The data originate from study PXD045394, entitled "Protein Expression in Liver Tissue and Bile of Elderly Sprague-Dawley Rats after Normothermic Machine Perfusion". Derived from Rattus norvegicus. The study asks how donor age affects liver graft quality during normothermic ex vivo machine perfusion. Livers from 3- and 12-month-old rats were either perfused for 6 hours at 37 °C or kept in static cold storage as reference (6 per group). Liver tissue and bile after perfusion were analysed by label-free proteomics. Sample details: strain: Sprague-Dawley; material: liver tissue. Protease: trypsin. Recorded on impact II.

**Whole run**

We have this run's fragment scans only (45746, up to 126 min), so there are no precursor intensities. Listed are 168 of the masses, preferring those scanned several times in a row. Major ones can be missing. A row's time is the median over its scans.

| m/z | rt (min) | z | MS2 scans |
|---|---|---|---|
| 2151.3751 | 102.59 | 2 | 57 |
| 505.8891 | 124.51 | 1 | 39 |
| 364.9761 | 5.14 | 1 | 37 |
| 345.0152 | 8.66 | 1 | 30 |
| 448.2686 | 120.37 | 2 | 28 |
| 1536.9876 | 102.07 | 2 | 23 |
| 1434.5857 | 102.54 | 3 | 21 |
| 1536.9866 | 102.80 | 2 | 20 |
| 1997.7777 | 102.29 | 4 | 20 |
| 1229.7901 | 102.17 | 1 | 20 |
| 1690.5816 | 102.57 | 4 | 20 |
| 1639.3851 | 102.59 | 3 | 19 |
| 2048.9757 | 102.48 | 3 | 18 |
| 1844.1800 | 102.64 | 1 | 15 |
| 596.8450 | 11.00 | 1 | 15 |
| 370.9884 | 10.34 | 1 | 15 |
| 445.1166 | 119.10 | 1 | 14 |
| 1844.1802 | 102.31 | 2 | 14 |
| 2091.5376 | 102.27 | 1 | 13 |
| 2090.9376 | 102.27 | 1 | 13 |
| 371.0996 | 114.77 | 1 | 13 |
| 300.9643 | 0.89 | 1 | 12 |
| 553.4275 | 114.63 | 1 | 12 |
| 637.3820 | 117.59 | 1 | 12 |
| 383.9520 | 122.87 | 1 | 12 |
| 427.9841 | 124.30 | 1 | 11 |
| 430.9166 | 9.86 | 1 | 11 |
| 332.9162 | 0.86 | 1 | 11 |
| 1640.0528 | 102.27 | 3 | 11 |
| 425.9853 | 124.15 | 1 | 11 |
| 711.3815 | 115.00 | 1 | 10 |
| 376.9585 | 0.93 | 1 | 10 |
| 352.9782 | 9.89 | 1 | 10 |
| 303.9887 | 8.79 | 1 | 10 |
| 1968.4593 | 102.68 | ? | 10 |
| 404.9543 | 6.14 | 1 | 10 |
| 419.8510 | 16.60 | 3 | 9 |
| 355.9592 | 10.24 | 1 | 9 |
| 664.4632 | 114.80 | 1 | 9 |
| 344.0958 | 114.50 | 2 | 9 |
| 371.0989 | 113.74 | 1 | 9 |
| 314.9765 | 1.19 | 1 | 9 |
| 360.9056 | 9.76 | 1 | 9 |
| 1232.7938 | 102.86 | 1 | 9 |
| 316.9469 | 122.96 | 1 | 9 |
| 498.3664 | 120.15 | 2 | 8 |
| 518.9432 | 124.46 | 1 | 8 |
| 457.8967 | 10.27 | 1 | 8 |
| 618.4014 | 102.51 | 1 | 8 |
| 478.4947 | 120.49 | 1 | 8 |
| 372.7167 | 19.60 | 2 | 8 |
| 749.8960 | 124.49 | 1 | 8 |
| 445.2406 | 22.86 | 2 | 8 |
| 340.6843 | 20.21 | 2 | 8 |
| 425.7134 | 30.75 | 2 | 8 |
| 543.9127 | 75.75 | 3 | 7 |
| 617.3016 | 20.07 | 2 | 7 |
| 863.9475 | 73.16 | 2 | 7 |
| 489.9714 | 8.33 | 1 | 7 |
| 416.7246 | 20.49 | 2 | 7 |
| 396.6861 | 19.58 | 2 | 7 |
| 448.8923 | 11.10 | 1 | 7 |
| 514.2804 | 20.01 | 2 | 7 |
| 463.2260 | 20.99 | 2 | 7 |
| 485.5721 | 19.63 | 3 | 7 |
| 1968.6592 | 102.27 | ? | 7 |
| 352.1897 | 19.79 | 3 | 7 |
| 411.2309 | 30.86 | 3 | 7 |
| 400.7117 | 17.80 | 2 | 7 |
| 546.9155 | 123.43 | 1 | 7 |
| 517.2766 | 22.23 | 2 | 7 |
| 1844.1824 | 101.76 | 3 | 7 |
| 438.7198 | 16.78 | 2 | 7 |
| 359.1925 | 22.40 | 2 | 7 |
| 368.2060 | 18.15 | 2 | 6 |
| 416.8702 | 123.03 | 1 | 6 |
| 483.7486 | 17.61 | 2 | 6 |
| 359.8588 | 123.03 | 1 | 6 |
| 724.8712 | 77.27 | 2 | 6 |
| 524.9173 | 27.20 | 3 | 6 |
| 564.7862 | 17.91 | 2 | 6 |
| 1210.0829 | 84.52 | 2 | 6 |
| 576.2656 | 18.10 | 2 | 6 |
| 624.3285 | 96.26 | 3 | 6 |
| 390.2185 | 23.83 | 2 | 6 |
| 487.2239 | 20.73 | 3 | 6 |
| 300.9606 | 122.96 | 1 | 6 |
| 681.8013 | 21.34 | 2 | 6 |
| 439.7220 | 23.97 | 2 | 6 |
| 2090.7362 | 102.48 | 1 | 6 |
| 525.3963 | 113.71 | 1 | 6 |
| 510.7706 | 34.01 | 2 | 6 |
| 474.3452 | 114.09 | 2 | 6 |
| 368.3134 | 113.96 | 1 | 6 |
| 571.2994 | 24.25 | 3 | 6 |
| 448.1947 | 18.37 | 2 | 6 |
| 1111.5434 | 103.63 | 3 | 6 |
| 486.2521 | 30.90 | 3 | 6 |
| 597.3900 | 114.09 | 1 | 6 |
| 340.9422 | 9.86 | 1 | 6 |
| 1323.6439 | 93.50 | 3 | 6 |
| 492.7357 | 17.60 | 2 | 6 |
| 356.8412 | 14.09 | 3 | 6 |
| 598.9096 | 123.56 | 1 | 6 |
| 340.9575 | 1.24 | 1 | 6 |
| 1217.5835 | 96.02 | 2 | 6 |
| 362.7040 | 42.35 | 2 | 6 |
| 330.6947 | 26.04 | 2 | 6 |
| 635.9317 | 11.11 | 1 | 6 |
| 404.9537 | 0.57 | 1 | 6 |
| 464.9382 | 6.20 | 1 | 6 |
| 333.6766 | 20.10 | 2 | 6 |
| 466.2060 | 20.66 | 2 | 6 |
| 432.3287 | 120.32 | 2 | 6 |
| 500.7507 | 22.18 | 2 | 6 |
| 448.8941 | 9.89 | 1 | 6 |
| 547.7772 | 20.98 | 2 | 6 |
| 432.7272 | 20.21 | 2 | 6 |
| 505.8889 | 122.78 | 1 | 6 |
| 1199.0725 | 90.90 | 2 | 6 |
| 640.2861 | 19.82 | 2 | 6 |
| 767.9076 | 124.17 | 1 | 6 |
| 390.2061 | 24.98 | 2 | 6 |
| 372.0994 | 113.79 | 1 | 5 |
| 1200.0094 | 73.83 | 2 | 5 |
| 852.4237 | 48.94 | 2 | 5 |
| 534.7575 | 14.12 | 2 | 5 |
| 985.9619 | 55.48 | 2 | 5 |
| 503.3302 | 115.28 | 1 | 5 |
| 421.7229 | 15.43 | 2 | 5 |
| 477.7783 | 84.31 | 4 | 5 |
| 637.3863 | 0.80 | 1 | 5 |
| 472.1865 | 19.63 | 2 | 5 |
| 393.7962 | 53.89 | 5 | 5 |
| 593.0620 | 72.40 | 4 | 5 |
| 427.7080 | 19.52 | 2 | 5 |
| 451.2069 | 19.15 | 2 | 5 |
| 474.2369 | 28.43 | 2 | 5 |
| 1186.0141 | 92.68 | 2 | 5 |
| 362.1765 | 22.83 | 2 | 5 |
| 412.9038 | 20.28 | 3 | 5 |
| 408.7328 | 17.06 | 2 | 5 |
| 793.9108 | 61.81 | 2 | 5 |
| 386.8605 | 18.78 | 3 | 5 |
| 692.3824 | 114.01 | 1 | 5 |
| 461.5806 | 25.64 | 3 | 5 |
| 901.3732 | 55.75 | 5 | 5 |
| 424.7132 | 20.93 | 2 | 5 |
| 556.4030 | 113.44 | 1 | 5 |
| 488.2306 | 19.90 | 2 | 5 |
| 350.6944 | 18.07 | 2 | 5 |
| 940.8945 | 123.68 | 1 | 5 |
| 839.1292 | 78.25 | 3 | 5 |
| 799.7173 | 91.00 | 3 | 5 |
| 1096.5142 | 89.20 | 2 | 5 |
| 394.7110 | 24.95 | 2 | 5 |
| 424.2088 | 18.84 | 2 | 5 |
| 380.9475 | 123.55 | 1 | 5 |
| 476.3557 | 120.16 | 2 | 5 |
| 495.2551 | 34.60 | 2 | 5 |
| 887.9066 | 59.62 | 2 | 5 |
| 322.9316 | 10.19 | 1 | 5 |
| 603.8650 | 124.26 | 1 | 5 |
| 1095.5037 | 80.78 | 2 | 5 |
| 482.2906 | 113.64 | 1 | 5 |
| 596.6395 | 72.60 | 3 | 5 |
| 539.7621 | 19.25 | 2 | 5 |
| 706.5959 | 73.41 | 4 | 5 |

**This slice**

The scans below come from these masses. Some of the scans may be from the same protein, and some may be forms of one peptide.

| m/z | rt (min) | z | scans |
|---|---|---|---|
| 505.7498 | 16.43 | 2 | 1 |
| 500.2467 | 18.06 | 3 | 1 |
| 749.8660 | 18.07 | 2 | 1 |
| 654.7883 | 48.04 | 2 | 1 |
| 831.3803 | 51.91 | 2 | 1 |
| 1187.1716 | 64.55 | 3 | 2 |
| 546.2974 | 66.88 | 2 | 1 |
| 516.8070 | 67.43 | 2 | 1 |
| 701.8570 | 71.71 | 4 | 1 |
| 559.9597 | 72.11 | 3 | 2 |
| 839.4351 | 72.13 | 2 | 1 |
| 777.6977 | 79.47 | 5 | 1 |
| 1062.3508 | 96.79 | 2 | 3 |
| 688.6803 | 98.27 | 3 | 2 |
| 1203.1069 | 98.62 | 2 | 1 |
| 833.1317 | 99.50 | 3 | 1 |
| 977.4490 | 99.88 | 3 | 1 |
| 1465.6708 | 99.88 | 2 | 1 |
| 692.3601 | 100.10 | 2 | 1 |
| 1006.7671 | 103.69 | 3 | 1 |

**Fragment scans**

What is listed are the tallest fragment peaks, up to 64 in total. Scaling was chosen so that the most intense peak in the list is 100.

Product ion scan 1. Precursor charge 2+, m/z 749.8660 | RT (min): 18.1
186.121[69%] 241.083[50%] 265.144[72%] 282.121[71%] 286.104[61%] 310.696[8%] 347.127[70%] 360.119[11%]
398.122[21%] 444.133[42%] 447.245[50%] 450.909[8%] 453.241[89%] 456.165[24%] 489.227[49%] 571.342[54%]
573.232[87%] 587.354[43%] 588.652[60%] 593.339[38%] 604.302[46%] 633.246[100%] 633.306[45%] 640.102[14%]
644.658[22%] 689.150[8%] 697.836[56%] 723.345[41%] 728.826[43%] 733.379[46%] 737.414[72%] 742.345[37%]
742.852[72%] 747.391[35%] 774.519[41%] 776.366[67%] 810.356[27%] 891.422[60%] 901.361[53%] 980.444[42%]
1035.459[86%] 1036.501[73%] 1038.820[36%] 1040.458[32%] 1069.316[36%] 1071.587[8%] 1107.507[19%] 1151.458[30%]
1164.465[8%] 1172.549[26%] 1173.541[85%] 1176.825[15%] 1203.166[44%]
First choice: NVIHGSDSVESAQR
Confidence: fairly high, 90%
Protein: Nucleoside diphosphate kinase (Nme3, A6HCY6)
Annotated peaks: 186.121 is a2 | 723.345 is b7 | 891.422 is y8 | 1035.459 is y10 | 1107.507 is b11-H2O | 1172.549 is y11

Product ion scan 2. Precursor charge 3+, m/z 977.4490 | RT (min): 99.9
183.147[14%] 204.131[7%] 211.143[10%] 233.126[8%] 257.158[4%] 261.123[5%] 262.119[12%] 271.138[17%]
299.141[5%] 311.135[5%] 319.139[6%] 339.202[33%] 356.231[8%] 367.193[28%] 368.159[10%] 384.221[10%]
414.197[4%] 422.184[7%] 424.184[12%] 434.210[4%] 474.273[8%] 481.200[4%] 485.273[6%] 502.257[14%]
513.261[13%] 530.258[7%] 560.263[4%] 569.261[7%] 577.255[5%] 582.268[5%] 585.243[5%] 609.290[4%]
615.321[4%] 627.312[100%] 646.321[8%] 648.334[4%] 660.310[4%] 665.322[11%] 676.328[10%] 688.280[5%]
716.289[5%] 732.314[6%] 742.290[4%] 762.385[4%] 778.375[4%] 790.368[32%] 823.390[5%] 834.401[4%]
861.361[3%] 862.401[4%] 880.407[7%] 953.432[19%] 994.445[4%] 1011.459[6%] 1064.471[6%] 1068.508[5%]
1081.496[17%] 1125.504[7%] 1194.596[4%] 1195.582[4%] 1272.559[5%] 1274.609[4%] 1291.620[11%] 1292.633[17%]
First choice: VGNIEYFGMGGFYGFPLQYYPYYGK
Confidence: high, 99%
Protein: Sodium/potassium-transporting ATPase subunit beta-1 (Atp1b1, P07340)
Annotated peaks: 183.147 is internal PL-CO | 204.131 is y2 | 211.143 is internal PL | 233.126 is internal YP-CO | 261.123 is internal YP | 271.138 is b3 | 311.135 is internal YF | 339.202 is internal PLQ | 367.193 is y3 | 368.159 is internal YFG | 384.221 is b4 | 414.197 is internal GNIE | 424.184 is internal YYP | 481.200 is internal PYYG | 513.261 is b5 | 530.258 is y4 | 627.312 is y5 | 646.321 is y10++ | 648.334 is a6 | 665.322 is internal PLQYY | 676.328 is b6 | 790.368 is y6 | 823.390 is b7 | 862.401 is b8-H2O | 880.407 is b8 | 953.432 is y7 | 994.445 is b9-NH3 | 1011.459 is b9 | 1064.471 is y8-NH3 | 1081.496 is y8 | 1125.504 is b11 | 1194.596 is y9 | 1272.559 is b12 | 1274.609 is y10-NH3 | 1291.620 is y10 | 1292.633 is y10 M+1

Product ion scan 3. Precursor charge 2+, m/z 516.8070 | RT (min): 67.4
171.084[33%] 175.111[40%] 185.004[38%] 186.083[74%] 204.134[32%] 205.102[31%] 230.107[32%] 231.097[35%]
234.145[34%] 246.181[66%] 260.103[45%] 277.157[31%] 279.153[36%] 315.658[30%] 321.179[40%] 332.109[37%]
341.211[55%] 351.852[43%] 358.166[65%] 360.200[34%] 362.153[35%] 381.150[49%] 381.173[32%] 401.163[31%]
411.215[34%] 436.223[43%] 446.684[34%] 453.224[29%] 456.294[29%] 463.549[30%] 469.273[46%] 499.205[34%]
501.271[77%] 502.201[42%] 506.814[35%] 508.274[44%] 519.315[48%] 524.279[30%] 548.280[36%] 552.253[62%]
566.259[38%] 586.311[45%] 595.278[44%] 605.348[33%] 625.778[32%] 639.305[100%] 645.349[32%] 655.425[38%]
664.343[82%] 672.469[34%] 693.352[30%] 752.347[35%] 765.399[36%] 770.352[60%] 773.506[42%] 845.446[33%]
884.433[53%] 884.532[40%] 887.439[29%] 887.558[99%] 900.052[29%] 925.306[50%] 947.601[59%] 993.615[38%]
First choice: MQTLLSLVK
Confidence: low, 40%
Close rivals: anything else, low, 60%
Protein: Hypoxanthine-guanine phosphoribosyltransferase (Hprt1, P27605), if the peptide is right
Annotated peaks: 246.181 is y2 | 260.103 is b2 | 672.469 is y6 | 773.506 is y7 | 884.532 is y8-NH3

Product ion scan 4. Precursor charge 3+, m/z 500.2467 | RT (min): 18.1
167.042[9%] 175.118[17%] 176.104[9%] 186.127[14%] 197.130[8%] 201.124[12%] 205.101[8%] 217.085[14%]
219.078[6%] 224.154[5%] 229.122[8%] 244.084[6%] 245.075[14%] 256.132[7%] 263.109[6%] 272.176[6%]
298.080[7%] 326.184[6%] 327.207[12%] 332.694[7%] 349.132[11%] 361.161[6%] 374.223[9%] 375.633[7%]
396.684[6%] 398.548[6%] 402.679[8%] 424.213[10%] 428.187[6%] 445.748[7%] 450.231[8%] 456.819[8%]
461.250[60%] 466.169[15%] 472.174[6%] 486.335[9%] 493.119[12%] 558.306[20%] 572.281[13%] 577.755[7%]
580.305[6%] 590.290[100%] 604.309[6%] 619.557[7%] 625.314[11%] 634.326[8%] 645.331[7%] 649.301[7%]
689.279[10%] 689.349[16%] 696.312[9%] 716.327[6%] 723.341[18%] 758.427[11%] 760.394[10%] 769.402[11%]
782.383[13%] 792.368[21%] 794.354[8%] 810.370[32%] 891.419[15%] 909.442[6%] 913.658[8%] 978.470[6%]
First choice: NVIHGSDSVESAQR
Confidence: high, 99%
Protein: Nucleoside diphosphate kinase (Nme3, A6HCY6)
Annotated peaks: 175.118 is y1 | 186.127 is a2 | 327.207 is b3 | 396.684 is b8-H2O++ | 461.250 is y4 | 572.281 is y5-H2O | 577.755 is y11-H2O++ | 590.290 is y5 | 689.349 is y6 | 723.341 is b7 | 782.383 is a8 | 792.368 is b8-H2O | 810.370 is b8 | 891.419 is y8 | 909.442 is b9

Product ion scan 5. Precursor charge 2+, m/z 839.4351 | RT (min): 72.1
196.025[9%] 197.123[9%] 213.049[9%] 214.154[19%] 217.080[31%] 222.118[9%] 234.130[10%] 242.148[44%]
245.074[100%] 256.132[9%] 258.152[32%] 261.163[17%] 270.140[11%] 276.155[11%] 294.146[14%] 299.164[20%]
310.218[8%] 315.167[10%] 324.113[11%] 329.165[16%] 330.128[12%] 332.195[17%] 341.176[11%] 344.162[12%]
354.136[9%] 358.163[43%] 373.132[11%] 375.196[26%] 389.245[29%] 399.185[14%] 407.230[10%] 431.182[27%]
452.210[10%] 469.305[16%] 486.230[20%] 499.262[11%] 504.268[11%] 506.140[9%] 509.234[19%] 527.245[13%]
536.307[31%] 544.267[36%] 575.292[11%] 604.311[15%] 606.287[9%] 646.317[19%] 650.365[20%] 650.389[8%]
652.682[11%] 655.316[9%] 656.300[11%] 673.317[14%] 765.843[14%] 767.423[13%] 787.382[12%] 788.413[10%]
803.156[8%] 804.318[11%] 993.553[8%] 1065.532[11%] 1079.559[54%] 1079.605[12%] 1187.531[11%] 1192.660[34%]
First choice: DEIQISTGNALFIEK
Confidence: high, 99%
Protein: Serine protease inhibitor A3N (Serpina3n, P09006)
Annotated peaks: 217.080 is a2 | 245.074 is b2 | 276.155 is y2 | 332.195 is internal ALF | 358.163 is b3 | 389.245 is y3 | 536.307 is y4 | 787.382 is b7 | 1079.559 is y10 | 1192.660 is y11

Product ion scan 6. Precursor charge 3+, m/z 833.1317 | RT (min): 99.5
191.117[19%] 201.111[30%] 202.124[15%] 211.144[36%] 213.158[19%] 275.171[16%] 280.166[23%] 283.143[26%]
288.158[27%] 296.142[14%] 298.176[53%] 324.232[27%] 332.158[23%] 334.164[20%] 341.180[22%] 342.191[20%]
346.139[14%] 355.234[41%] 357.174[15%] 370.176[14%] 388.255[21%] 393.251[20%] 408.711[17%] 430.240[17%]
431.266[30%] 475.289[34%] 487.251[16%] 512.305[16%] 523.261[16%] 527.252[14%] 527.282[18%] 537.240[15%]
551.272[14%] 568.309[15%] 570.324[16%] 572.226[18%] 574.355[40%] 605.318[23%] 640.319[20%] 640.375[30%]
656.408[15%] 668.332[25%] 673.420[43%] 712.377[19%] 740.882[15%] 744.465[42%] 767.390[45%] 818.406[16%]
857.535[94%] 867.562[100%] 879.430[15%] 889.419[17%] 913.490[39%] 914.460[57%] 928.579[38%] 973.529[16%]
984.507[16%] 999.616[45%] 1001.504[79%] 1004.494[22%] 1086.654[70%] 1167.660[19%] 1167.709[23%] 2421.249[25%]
First choice: NPDKNVVFSPLSISAALAVVSLGAK
Confidence: high, 99%
Protein: Serine protease inhibitor A3N (Serpina3n, P09006)
Annotated peaks: 275.171 is y3 | 280.166 is internal SPL-H2O | 298.176 is internal SPL | 332.158 is internal FSP | 341.180 is internal PDK | 355.234 is internal ALAV | 388.255 is y4 | 475.289 is y5 | 574.355 is y6 | 656.408 is y7-NH3 | 668.332 is b6 | 673.420 is y7 | 740.882 is b14-H2O++ | 744.465 is y8 | 767.390 is b7 | 857.535 is y9 | 914.460 is b8 | 928.579 is y10 | 999.616 is y11 | 1001.504 is b9 | 1086.654 is y12 | 1167.660 is b24-NH3++

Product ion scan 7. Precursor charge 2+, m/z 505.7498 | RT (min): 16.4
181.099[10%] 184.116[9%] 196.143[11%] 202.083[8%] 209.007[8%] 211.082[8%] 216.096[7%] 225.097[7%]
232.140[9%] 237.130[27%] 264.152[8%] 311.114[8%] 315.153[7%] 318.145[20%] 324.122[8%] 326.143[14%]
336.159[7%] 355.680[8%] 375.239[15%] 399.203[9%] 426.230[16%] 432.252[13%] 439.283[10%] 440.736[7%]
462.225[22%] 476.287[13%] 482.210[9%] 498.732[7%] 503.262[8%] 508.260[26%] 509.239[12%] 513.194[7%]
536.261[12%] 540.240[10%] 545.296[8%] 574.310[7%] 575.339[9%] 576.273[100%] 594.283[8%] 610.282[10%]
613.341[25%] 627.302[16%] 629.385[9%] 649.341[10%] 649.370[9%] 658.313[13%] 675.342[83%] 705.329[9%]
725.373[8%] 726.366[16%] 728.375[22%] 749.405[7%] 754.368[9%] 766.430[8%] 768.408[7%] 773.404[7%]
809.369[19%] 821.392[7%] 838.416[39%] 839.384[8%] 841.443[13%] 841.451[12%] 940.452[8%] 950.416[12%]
First choice: ATYVNTEGR
Confidence: high, 99%
Protein: NADH-ubiquinone oxidoreductase 75 kDa subunit, mitochondrial (Ndufs1, Q66HF1)
Annotated peaks: 232.140 is y2 | 318.145 is b3-H2O | 336.159 is b3 | 462.225 is y4 | 576.273 is y5 | 658.313 is y6-NH3 | 675.342 is y6 | 821.392 is y7-NH3 | 838.416 is y7

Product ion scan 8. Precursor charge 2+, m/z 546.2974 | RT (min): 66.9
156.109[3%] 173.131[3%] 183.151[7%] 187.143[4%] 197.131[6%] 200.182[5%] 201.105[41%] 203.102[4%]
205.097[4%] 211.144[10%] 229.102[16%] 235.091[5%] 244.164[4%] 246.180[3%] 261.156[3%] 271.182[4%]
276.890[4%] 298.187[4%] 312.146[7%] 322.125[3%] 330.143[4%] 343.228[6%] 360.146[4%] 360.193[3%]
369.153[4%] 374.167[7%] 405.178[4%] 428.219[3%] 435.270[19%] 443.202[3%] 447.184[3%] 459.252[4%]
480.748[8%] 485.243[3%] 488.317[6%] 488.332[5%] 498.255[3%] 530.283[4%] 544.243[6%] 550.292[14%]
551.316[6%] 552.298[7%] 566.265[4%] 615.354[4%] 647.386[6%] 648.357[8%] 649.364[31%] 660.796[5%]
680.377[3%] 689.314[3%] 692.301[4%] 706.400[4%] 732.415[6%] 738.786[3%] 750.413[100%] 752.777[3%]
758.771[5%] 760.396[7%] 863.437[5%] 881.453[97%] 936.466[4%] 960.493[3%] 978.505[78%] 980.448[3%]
First choice: IPMTVDFIR
Confidence: high, 99%
Protein: Hypoxanthine-guanine phosphoribosyltransferase (Hprt1, P27605)
Annotated peaks: 183.151 is a2 | 201.105 is internal PM-CO | 211.144 is b2 | 229.102 is internal PM | 435.270 is y3 | 480.748 is y8-H2O++ | 544.243 is internal PMTVD | 550.292 is y4 | 649.364 is y5 | 750.413 is y6 | 863.437 is y7-H2O | 881.453 is y7 | 960.493 is y8-H2O | 978.505 is y8

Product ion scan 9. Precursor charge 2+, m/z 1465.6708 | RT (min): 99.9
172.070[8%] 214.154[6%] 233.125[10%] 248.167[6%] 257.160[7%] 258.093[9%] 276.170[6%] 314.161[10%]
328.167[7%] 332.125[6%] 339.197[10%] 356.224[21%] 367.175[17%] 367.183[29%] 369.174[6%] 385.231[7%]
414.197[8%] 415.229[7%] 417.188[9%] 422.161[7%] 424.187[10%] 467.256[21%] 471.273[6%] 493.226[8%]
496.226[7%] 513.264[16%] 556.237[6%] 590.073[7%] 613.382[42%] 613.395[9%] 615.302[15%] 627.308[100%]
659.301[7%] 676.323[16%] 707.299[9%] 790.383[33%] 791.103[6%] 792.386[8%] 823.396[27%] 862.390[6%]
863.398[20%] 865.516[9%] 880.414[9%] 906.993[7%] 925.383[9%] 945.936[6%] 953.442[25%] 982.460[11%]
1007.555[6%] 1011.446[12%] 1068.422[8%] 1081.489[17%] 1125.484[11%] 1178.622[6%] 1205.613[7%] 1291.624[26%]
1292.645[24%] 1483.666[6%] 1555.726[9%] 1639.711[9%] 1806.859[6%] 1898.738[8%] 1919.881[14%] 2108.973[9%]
The same neutral mass as scan 2, in a different charge state and at about the same time. The peaks in common include that scan's b7, b8, b9, b11, y5, y7, y8 and y10.
First choice: VGNIEYFGMGGFYGFPLQYYPYYGK
Confidence: fairly high, 90%
Protein: Sodium/potassium-transporting ATPase subunit beta-1 (Atp1b1, P07340)
Annotated peaks: 172.070 is internal GN | 339.197 is internal PLQ | 414.197 is internal GNIE | 415.229 is internal GFPL | 513.264 is b5 | 627.308 is y5 | 659.301 is b6-NH3 | 676.323 is b6 | 823.396 is b7 | 862.390 is b8-H2O | 863.398 is b8-NH3 | 880.414 is b8 | 953.442 is y7 | 1011.446 is b9 | 1081.489 is y8 | 1125.484 is b11 | 1291.624 is y10 | 1639.711 is b15 | 1919.881 is y16

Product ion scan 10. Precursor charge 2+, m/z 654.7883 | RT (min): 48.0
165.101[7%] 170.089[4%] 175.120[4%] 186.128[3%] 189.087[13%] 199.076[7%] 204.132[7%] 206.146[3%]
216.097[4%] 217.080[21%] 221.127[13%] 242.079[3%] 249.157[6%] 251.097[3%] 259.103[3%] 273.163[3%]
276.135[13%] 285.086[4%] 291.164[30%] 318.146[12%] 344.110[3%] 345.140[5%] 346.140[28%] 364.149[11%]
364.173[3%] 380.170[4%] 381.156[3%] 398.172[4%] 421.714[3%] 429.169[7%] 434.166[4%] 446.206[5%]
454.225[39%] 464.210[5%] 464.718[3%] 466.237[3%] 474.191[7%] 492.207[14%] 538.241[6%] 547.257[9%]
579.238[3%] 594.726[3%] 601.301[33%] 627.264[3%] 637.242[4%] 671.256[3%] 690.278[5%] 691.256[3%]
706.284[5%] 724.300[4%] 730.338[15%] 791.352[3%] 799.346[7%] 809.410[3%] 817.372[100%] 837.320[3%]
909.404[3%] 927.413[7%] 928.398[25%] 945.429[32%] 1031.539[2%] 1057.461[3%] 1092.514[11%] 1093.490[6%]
First choice: DTFQSEFYSGK
Confidence: high, 99%
Protein: Serine protease inhibitor A3N (Serpina3n, P09006)
Annotated peaks: 189.087 is a2 | 204.132 is y2 | 216.097 is internal QS | 217.080 is b2 | 276.135 is internal FQ | 291.164 is y3 | 345.140 is internal QSE | 346.140 is b3-H2O | 364.149 is b3 | 398.172 is internal FYS | 454.225 is y4 | 464.210 is y8-H2O++ | 474.191 is b4-H2O | 492.207 is b4 | 538.241 is y9-NH3++ | 579.238 is b5 | 601.301 is y5 | 690.278 is b6-H2O | 691.256 is b6-NH3 | 730.338 is y6 | 817.372 is y7 | 927.413 is y8-H2O | 928.398 is y8-NH3 | 945.429 is y8

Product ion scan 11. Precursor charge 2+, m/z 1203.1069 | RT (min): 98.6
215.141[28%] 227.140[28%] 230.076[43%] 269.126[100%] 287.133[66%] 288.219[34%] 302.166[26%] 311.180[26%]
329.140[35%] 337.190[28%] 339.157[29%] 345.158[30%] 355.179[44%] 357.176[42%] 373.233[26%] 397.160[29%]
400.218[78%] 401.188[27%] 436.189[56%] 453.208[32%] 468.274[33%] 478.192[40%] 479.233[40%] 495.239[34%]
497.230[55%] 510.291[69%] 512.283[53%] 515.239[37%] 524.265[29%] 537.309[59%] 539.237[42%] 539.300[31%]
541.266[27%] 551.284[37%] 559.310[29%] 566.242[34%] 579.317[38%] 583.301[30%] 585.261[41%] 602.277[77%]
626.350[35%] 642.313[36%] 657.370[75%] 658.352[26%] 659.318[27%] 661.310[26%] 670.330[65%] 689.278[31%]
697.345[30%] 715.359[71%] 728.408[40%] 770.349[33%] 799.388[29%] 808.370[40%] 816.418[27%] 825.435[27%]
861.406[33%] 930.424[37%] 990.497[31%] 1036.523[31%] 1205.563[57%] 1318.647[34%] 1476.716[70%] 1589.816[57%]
First choice: GTQLDSLTLASINTDFAFSLYK
Confidence: high, 99%
Protein: Serine protease inhibitor A3N (Serpina3n, P09006)
Annotated peaks: 269.126 is b3-H2O | 287.133 is b3 | 357.176 is internal QLD | 400.218 is b4 | 478.192 is internal NTDF | 497.230 is b5-H2O | 510.291 is y4 | 515.239 is b5 | 585.261 is b6-NH3 | 602.277 is b6 | 657.370 is y5 | 697.345 is b7-H2O | 715.359 is b7 | 728.408 is y6 | 799.388 is b8-NH3 | 816.418 is b8 | 990.497 is y8 | 1205.563 is y10 | 1318.647 is y11 | 1476.716 is y13 | 1589.816 is y14

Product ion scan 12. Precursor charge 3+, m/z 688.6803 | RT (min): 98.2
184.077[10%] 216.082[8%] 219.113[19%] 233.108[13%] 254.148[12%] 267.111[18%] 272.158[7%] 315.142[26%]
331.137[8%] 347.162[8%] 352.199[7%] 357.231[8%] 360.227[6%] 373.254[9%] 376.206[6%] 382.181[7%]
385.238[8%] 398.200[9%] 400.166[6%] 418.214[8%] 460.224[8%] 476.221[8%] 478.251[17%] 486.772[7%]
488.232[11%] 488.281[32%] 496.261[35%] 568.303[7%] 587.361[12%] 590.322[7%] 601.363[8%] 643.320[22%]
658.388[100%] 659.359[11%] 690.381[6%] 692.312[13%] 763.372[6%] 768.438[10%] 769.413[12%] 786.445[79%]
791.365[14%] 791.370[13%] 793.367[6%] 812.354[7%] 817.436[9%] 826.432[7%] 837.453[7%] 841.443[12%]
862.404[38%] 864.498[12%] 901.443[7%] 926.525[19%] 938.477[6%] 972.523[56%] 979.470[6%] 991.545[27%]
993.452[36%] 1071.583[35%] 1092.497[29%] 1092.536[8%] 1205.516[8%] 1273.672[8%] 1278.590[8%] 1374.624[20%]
First choice: YMGSGPVVAMVWQGLDVVR
Confidence: high, 99%
Protein: Nucleoside diphosphate kinase (Nme3, A6HCY6)
Annotated peaks: 254.148 is internal GPV | 267.111 is a2 | 315.142 is internal WQ | 373.254 is y3 | 478.251 is y8-NH3++ | 486.772 is y8++ | 488.232 is internal AMVW | 488.281 is y4 | 601.363 is y5 | 658.388 is y6 | 692.312 is b7 | 768.438 is y7-H2O | 769.413 is y7-NH3 | 786.445 is y7 | 791.370 is b8 | 862.404 is b9 | 972.523 is y8 | 993.452 is b10 | 1071.583 is y9 | 1092.536 is b11 | 1273.672 is y11 | 1278.590 is b12

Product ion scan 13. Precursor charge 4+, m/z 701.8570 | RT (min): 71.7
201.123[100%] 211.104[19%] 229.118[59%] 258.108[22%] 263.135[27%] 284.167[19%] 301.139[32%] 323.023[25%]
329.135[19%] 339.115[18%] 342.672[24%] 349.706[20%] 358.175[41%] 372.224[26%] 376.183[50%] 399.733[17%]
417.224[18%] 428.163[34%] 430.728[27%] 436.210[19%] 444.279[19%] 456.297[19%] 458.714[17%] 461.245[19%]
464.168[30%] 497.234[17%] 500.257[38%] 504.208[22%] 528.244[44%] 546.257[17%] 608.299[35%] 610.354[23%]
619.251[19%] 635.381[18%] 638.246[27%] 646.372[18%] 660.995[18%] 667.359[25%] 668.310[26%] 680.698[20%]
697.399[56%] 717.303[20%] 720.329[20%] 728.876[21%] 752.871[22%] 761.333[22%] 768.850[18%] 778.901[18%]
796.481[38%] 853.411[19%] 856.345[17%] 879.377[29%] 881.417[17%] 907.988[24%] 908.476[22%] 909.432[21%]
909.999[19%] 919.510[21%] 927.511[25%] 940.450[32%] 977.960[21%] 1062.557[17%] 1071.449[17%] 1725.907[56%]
First choice: EVFSTQADLSGITGDKDLMVSQVVHK
Confidence: fairly high, 90%
Protein: Serine protease inhibitor A3N (Serpina3n, P09006)
Annotated peaks: 201.123 is a2 | 211.104 is b2-H2O | 229.118 is b2 | 284.167 is y2 | 358.175 is b3-H2O | 376.183 is b3 | 546.257 is b5-H2O | 697.399 is y6 | 778.901 is y14++ | 796.481 is y7 | 927.511 is y8

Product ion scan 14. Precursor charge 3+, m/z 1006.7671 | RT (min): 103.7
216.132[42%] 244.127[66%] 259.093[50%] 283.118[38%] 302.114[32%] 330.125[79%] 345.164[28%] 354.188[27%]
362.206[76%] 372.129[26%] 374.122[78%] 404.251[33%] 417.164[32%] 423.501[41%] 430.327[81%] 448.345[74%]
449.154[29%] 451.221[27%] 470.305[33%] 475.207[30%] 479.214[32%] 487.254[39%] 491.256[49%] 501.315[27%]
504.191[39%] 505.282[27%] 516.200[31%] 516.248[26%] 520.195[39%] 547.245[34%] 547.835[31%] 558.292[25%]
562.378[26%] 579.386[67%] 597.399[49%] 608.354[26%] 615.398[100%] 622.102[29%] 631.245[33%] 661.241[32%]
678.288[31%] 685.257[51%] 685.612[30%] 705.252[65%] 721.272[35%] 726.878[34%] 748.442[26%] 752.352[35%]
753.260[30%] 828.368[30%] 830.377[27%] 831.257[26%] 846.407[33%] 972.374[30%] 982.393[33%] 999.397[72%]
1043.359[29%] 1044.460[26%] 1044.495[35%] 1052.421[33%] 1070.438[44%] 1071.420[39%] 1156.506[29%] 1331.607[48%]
First choice: SVYEEDFEAPFLEMSAEFFQMESQK
Confidence: fairly high, 90%
Protein: Cullin-3 (Cul3, B5DF89)
Annotated peaks: 362.206 is y3 | 451.221 is a4 | 479.214 is b4 | 491.256 is y4 | 999.397 is b8 | 1044.495 is y8 | 1052.421 is b9-H2O | 1070.438 is b9 | 1156.506 is y9-NH3 | 1331.607 is y11

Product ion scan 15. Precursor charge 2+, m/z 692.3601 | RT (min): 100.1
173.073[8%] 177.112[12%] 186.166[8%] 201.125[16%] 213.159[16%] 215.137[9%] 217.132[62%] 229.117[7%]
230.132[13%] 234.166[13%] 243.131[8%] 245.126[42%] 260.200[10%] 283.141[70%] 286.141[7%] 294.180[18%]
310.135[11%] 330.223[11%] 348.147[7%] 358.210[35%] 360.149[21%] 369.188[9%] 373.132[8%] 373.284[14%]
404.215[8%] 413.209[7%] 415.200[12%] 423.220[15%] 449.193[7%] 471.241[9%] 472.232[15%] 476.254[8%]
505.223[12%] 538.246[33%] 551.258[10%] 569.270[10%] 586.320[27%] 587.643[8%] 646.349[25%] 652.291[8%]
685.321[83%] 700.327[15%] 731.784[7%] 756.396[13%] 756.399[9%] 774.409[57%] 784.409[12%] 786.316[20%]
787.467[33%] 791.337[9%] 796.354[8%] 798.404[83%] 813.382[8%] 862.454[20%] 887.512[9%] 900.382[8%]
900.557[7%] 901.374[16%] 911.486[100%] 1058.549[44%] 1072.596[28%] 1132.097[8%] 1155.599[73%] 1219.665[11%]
First choice: LDPFLLFDEFK
Confidence: high, 99%
Protein: Pirin (Pir, Q5M827)
Annotated peaks: 201.125 is a2 | 229.117 is b2 | 294.180 is y2 | 358.210 is internal PFL | 423.220 is y3 | 505.223 is internal LFDE | 538.246 is y4 | 586.320 is b5 | 685.321 is y5 | 798.404 is y6 | 911.486 is y7 | 1058.549 is y8 | 1155.599 is y9

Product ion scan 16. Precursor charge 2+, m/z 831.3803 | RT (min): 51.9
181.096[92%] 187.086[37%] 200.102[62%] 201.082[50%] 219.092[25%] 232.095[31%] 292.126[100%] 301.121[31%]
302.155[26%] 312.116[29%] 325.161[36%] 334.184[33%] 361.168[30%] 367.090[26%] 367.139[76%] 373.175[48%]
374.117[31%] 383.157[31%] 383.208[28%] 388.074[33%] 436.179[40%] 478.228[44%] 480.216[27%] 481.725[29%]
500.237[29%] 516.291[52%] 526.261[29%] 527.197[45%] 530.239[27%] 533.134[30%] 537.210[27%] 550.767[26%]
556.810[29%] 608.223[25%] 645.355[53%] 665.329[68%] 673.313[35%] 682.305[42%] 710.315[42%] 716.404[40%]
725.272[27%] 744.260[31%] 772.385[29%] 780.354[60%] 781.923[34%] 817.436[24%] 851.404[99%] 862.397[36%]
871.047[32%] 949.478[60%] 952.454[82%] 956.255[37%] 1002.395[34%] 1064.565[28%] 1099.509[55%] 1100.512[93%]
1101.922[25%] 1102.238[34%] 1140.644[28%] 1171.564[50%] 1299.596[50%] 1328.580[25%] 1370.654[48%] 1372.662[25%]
First choice: YQAEAFTADFQQSR
Confidence: high, 99%
Protein: Serine protease inhibitor A3N (Serpina3n, P09006)
Annotated peaks: 292.126 is b2 | 665.329 is y5 | 710.315 is b6 | 780.354 is y6 | 851.404 is y7 | 952.454 is y8 | 1099.509 is y9 | 1299.596 is y11 | 1370.654 is y12

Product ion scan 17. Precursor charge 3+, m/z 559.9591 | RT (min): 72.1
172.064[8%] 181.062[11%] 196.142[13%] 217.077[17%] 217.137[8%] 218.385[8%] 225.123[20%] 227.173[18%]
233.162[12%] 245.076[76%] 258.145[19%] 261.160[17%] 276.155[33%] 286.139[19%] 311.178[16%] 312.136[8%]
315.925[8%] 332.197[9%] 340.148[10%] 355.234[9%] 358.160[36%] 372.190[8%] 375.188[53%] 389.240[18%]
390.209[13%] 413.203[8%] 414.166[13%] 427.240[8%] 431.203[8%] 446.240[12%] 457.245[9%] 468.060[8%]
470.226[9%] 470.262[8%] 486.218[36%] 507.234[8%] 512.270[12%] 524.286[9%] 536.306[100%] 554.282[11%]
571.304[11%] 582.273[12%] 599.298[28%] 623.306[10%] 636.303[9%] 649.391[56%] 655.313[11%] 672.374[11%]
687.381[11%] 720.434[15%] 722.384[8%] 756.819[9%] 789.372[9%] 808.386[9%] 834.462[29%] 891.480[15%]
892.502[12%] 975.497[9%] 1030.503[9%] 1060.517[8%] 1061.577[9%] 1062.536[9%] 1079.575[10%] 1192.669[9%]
The same neutral mass as scan 5, in a different charge state and at about the same time. Recurring here: scan 5's b2, b3, y2, y3, y4, y10 and y11.
First choice: DEIQISTGNALFIEK
Confidence: high, 99%
Protein: Serine protease inhibitor A3N (Serpina3n, P09006)
Annotated peaks: 233.162 is internal LF-CO | 245.076 is b2 | 258.145 is y2-H2O | 261.160 is internal LF | 276.155 is y2 | 332.197 is internal ALF | 340.148 is b3-H2O | 355.234 is internal IQI | 358.160 is b3 | 389.240 is y3 | 446.240 is internal NALF | 486.218 is b4 | 536.306 is y4 | 554.282 is parent-NH3+++ | 571.304 is a5 | 582.273 is b5-NH3 | 599.298 is b5 | 649.391 is y5 | 720.434 is y6 | 834.462 is y7 | 891.480 is y8 | 975.497 is y9-NH3 | 1061.577 is y10-H2O | 1062.536 is y10-NH3 | 1079.575 is y10 | 1192.669 is y11

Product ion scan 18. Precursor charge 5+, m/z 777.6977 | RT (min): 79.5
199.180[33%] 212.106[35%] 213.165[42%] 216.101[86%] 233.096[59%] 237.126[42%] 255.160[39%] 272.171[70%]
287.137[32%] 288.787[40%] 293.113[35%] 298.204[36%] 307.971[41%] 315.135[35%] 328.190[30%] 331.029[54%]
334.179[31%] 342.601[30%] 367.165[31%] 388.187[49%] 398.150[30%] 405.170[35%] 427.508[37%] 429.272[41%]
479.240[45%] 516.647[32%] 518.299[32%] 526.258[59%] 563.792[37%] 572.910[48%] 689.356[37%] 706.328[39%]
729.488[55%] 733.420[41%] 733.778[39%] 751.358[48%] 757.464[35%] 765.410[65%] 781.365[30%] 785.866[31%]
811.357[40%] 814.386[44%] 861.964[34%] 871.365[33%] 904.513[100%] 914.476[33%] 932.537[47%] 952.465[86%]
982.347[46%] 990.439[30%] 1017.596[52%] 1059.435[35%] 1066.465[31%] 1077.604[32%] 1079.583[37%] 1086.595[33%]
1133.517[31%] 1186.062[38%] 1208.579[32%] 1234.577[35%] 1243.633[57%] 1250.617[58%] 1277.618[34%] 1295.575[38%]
First choice: not identified

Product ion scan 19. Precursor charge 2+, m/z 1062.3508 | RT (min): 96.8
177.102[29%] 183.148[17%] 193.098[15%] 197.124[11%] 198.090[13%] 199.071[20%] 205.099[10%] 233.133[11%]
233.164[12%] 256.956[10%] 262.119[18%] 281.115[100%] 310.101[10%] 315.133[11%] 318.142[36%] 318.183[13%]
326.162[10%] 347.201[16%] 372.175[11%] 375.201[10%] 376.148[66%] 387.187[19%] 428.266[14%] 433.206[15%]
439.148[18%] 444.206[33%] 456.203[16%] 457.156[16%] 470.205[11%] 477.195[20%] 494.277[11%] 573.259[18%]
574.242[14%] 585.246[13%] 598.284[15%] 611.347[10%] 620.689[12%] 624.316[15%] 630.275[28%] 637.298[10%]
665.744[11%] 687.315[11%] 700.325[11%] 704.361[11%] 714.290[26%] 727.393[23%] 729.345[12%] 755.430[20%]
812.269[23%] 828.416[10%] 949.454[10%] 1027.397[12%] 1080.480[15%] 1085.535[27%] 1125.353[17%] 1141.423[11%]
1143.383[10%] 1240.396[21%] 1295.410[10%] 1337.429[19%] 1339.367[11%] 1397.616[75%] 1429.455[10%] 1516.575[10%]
First choice: unknown

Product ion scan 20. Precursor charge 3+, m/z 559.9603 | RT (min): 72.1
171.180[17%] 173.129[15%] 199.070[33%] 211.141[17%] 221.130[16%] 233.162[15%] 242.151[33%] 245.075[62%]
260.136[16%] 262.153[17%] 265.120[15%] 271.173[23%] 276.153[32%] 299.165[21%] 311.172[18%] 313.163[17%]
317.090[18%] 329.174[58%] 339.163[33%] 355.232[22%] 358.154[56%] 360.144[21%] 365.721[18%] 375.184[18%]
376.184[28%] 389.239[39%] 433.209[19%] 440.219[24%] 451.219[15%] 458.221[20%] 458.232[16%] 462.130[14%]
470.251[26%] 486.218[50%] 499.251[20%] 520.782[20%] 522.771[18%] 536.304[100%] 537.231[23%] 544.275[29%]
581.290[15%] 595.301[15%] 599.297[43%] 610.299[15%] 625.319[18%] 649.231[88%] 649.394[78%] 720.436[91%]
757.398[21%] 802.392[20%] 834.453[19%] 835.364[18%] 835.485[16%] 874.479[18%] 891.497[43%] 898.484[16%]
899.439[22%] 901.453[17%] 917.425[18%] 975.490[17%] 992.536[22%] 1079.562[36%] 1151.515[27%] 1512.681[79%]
The same neutral mass as scan 5, at another charge and at about the same time. Shared peaks include that scan's b2, b3, y2, y3, y4 and y10.
First choice: DEIQISTGNALFIEK
Confidence: high, 99%
Protein: Serine protease inhibitor A3N (Serpina3n, P09006)
Annotated peaks: 245.075 is b2 | 276.153 is y2 | 355.232 is internal IQI | 358.154 is b3 | 389.239 is y3 | 458.221 is a4 | 486.218 is b4 | 536.304 is y4 | 581.290 is b5-H2O | 599.297 is b5 | 649.394 is y5 | 720.436 is y6 | 834.453 is y7 | 874.479 is y8-NH3 | 891.497 is y8 | 975.490 is y9-NH3 | 992.536 is y9 | 1079.562 is y10

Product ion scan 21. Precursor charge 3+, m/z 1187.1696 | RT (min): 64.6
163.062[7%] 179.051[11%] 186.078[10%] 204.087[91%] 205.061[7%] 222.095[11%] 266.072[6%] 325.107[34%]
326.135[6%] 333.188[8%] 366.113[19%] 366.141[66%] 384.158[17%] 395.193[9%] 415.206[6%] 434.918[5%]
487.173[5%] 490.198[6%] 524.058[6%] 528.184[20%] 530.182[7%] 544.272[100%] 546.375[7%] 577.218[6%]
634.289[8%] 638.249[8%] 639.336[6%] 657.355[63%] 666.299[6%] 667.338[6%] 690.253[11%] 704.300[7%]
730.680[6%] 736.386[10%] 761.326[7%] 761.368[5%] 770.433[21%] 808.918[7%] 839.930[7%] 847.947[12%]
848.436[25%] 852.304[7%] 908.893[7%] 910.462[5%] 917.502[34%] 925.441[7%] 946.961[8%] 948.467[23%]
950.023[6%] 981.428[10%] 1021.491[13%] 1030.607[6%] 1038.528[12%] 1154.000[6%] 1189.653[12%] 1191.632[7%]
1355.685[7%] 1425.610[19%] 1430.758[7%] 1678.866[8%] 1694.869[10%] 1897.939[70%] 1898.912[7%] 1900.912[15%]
First choice: YTGN[Glycan:HexNAc2Hex9]ASALFILPDQGK
Confidence: fairly high, 90%
Protein: Serine protease inhibitor A3N (Serpina3n, P09006) (or a close relative)
Annotated peaks: 186.078 is HexNAc-H2O oxonium | 204.087 is HexNAc oxonium | 366.141 is HexHexNAc oxonium | 490.198 is b5-NH3 | 528.184 is Hex2HexNAc oxonium | 544.272 is y5 | 577.218 is b6-NH3 | 639.336 is y6-H2O | 657.355 is y6 | 770.433 is y7 | 847.947 is Y0++ | 917.502 is y8 | 925.441 is b9 | 1021.491 is b10-NH3 | 1030.607 is y9 | 1038.528 is b10 | 1430.758 is y14 | 1694.869 is Y0 | 1897.939 is Y1

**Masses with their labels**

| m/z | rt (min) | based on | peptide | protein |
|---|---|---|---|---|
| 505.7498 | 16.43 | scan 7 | ATYVNTEGR | Ndufs1 |
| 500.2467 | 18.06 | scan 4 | NVIHGSDSVESAQR | Nme3 |
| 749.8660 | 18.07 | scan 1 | NVIHGSDSVESAQR | Nme3 |
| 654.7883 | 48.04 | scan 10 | DTFQSEFYSGK | Serpina3n |
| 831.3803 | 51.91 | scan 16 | YQAEAFTADFQQSR | Serpina3n |
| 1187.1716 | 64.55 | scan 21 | YTGN[Glycan:HexNAc2Hex9]ASALFILPDQGK | Serpina3n (or a close relative) |
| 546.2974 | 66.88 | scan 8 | IPMTVDFIR | Hprt1 |
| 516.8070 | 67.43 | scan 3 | MQTLLSLVK (only a guess) | Hprt1, if the peptide is right |
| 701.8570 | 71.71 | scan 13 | EVFSTQADLSGITGDKDLMVSQVVHK | Serpina3n |
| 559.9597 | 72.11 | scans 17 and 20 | DEIQISTGNALFIEK | Serpina3n |
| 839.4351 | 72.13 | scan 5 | DEIQISTGNALFIEK | Serpina3n |
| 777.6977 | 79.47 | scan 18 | no label | - |
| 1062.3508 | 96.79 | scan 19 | no label | - |
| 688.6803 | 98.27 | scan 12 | YMGSGPVVAMVWQGLDVVR | Nme3 |
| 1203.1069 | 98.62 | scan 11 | GTQLDSLTLASINTDFAFSLYK | Serpina3n |
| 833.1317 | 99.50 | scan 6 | NPDKNVVFSPLSISAALAVVSLGAK | Serpina3n |
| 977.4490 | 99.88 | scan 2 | VGNIEYFGMGGFYGFPLQYYPYYGK | Atp1b1 |
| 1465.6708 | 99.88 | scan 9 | VGNIEYFGMGGFYGFPLQYYPYYGK | Atp1b1 |
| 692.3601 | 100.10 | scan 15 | LDPFLLFDEFK | Pir |
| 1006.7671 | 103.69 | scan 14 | SVYEEDFEAPFLEMSAEFFQMESQK | Cul3 |

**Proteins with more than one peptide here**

- Scans 1, 4 and 12: 2 peptides of Nucleoside diphosphate kinase (Nme3, A6HCY6). These scans cover residues 84-102 and 132-145 of its 169 residues.
- Scans 5, 6, 10, 11, 13, 16, 17, 20 and 21: 7 peptides of Serine protease inhibitor A3N (Serpina3n, P09006). These scans cover residues 39-60, 66-90, 129-143, 159-172, 223-233, 266-281 and 333-358 of its 418 residues. 1 of the peptides could also come from a close relative.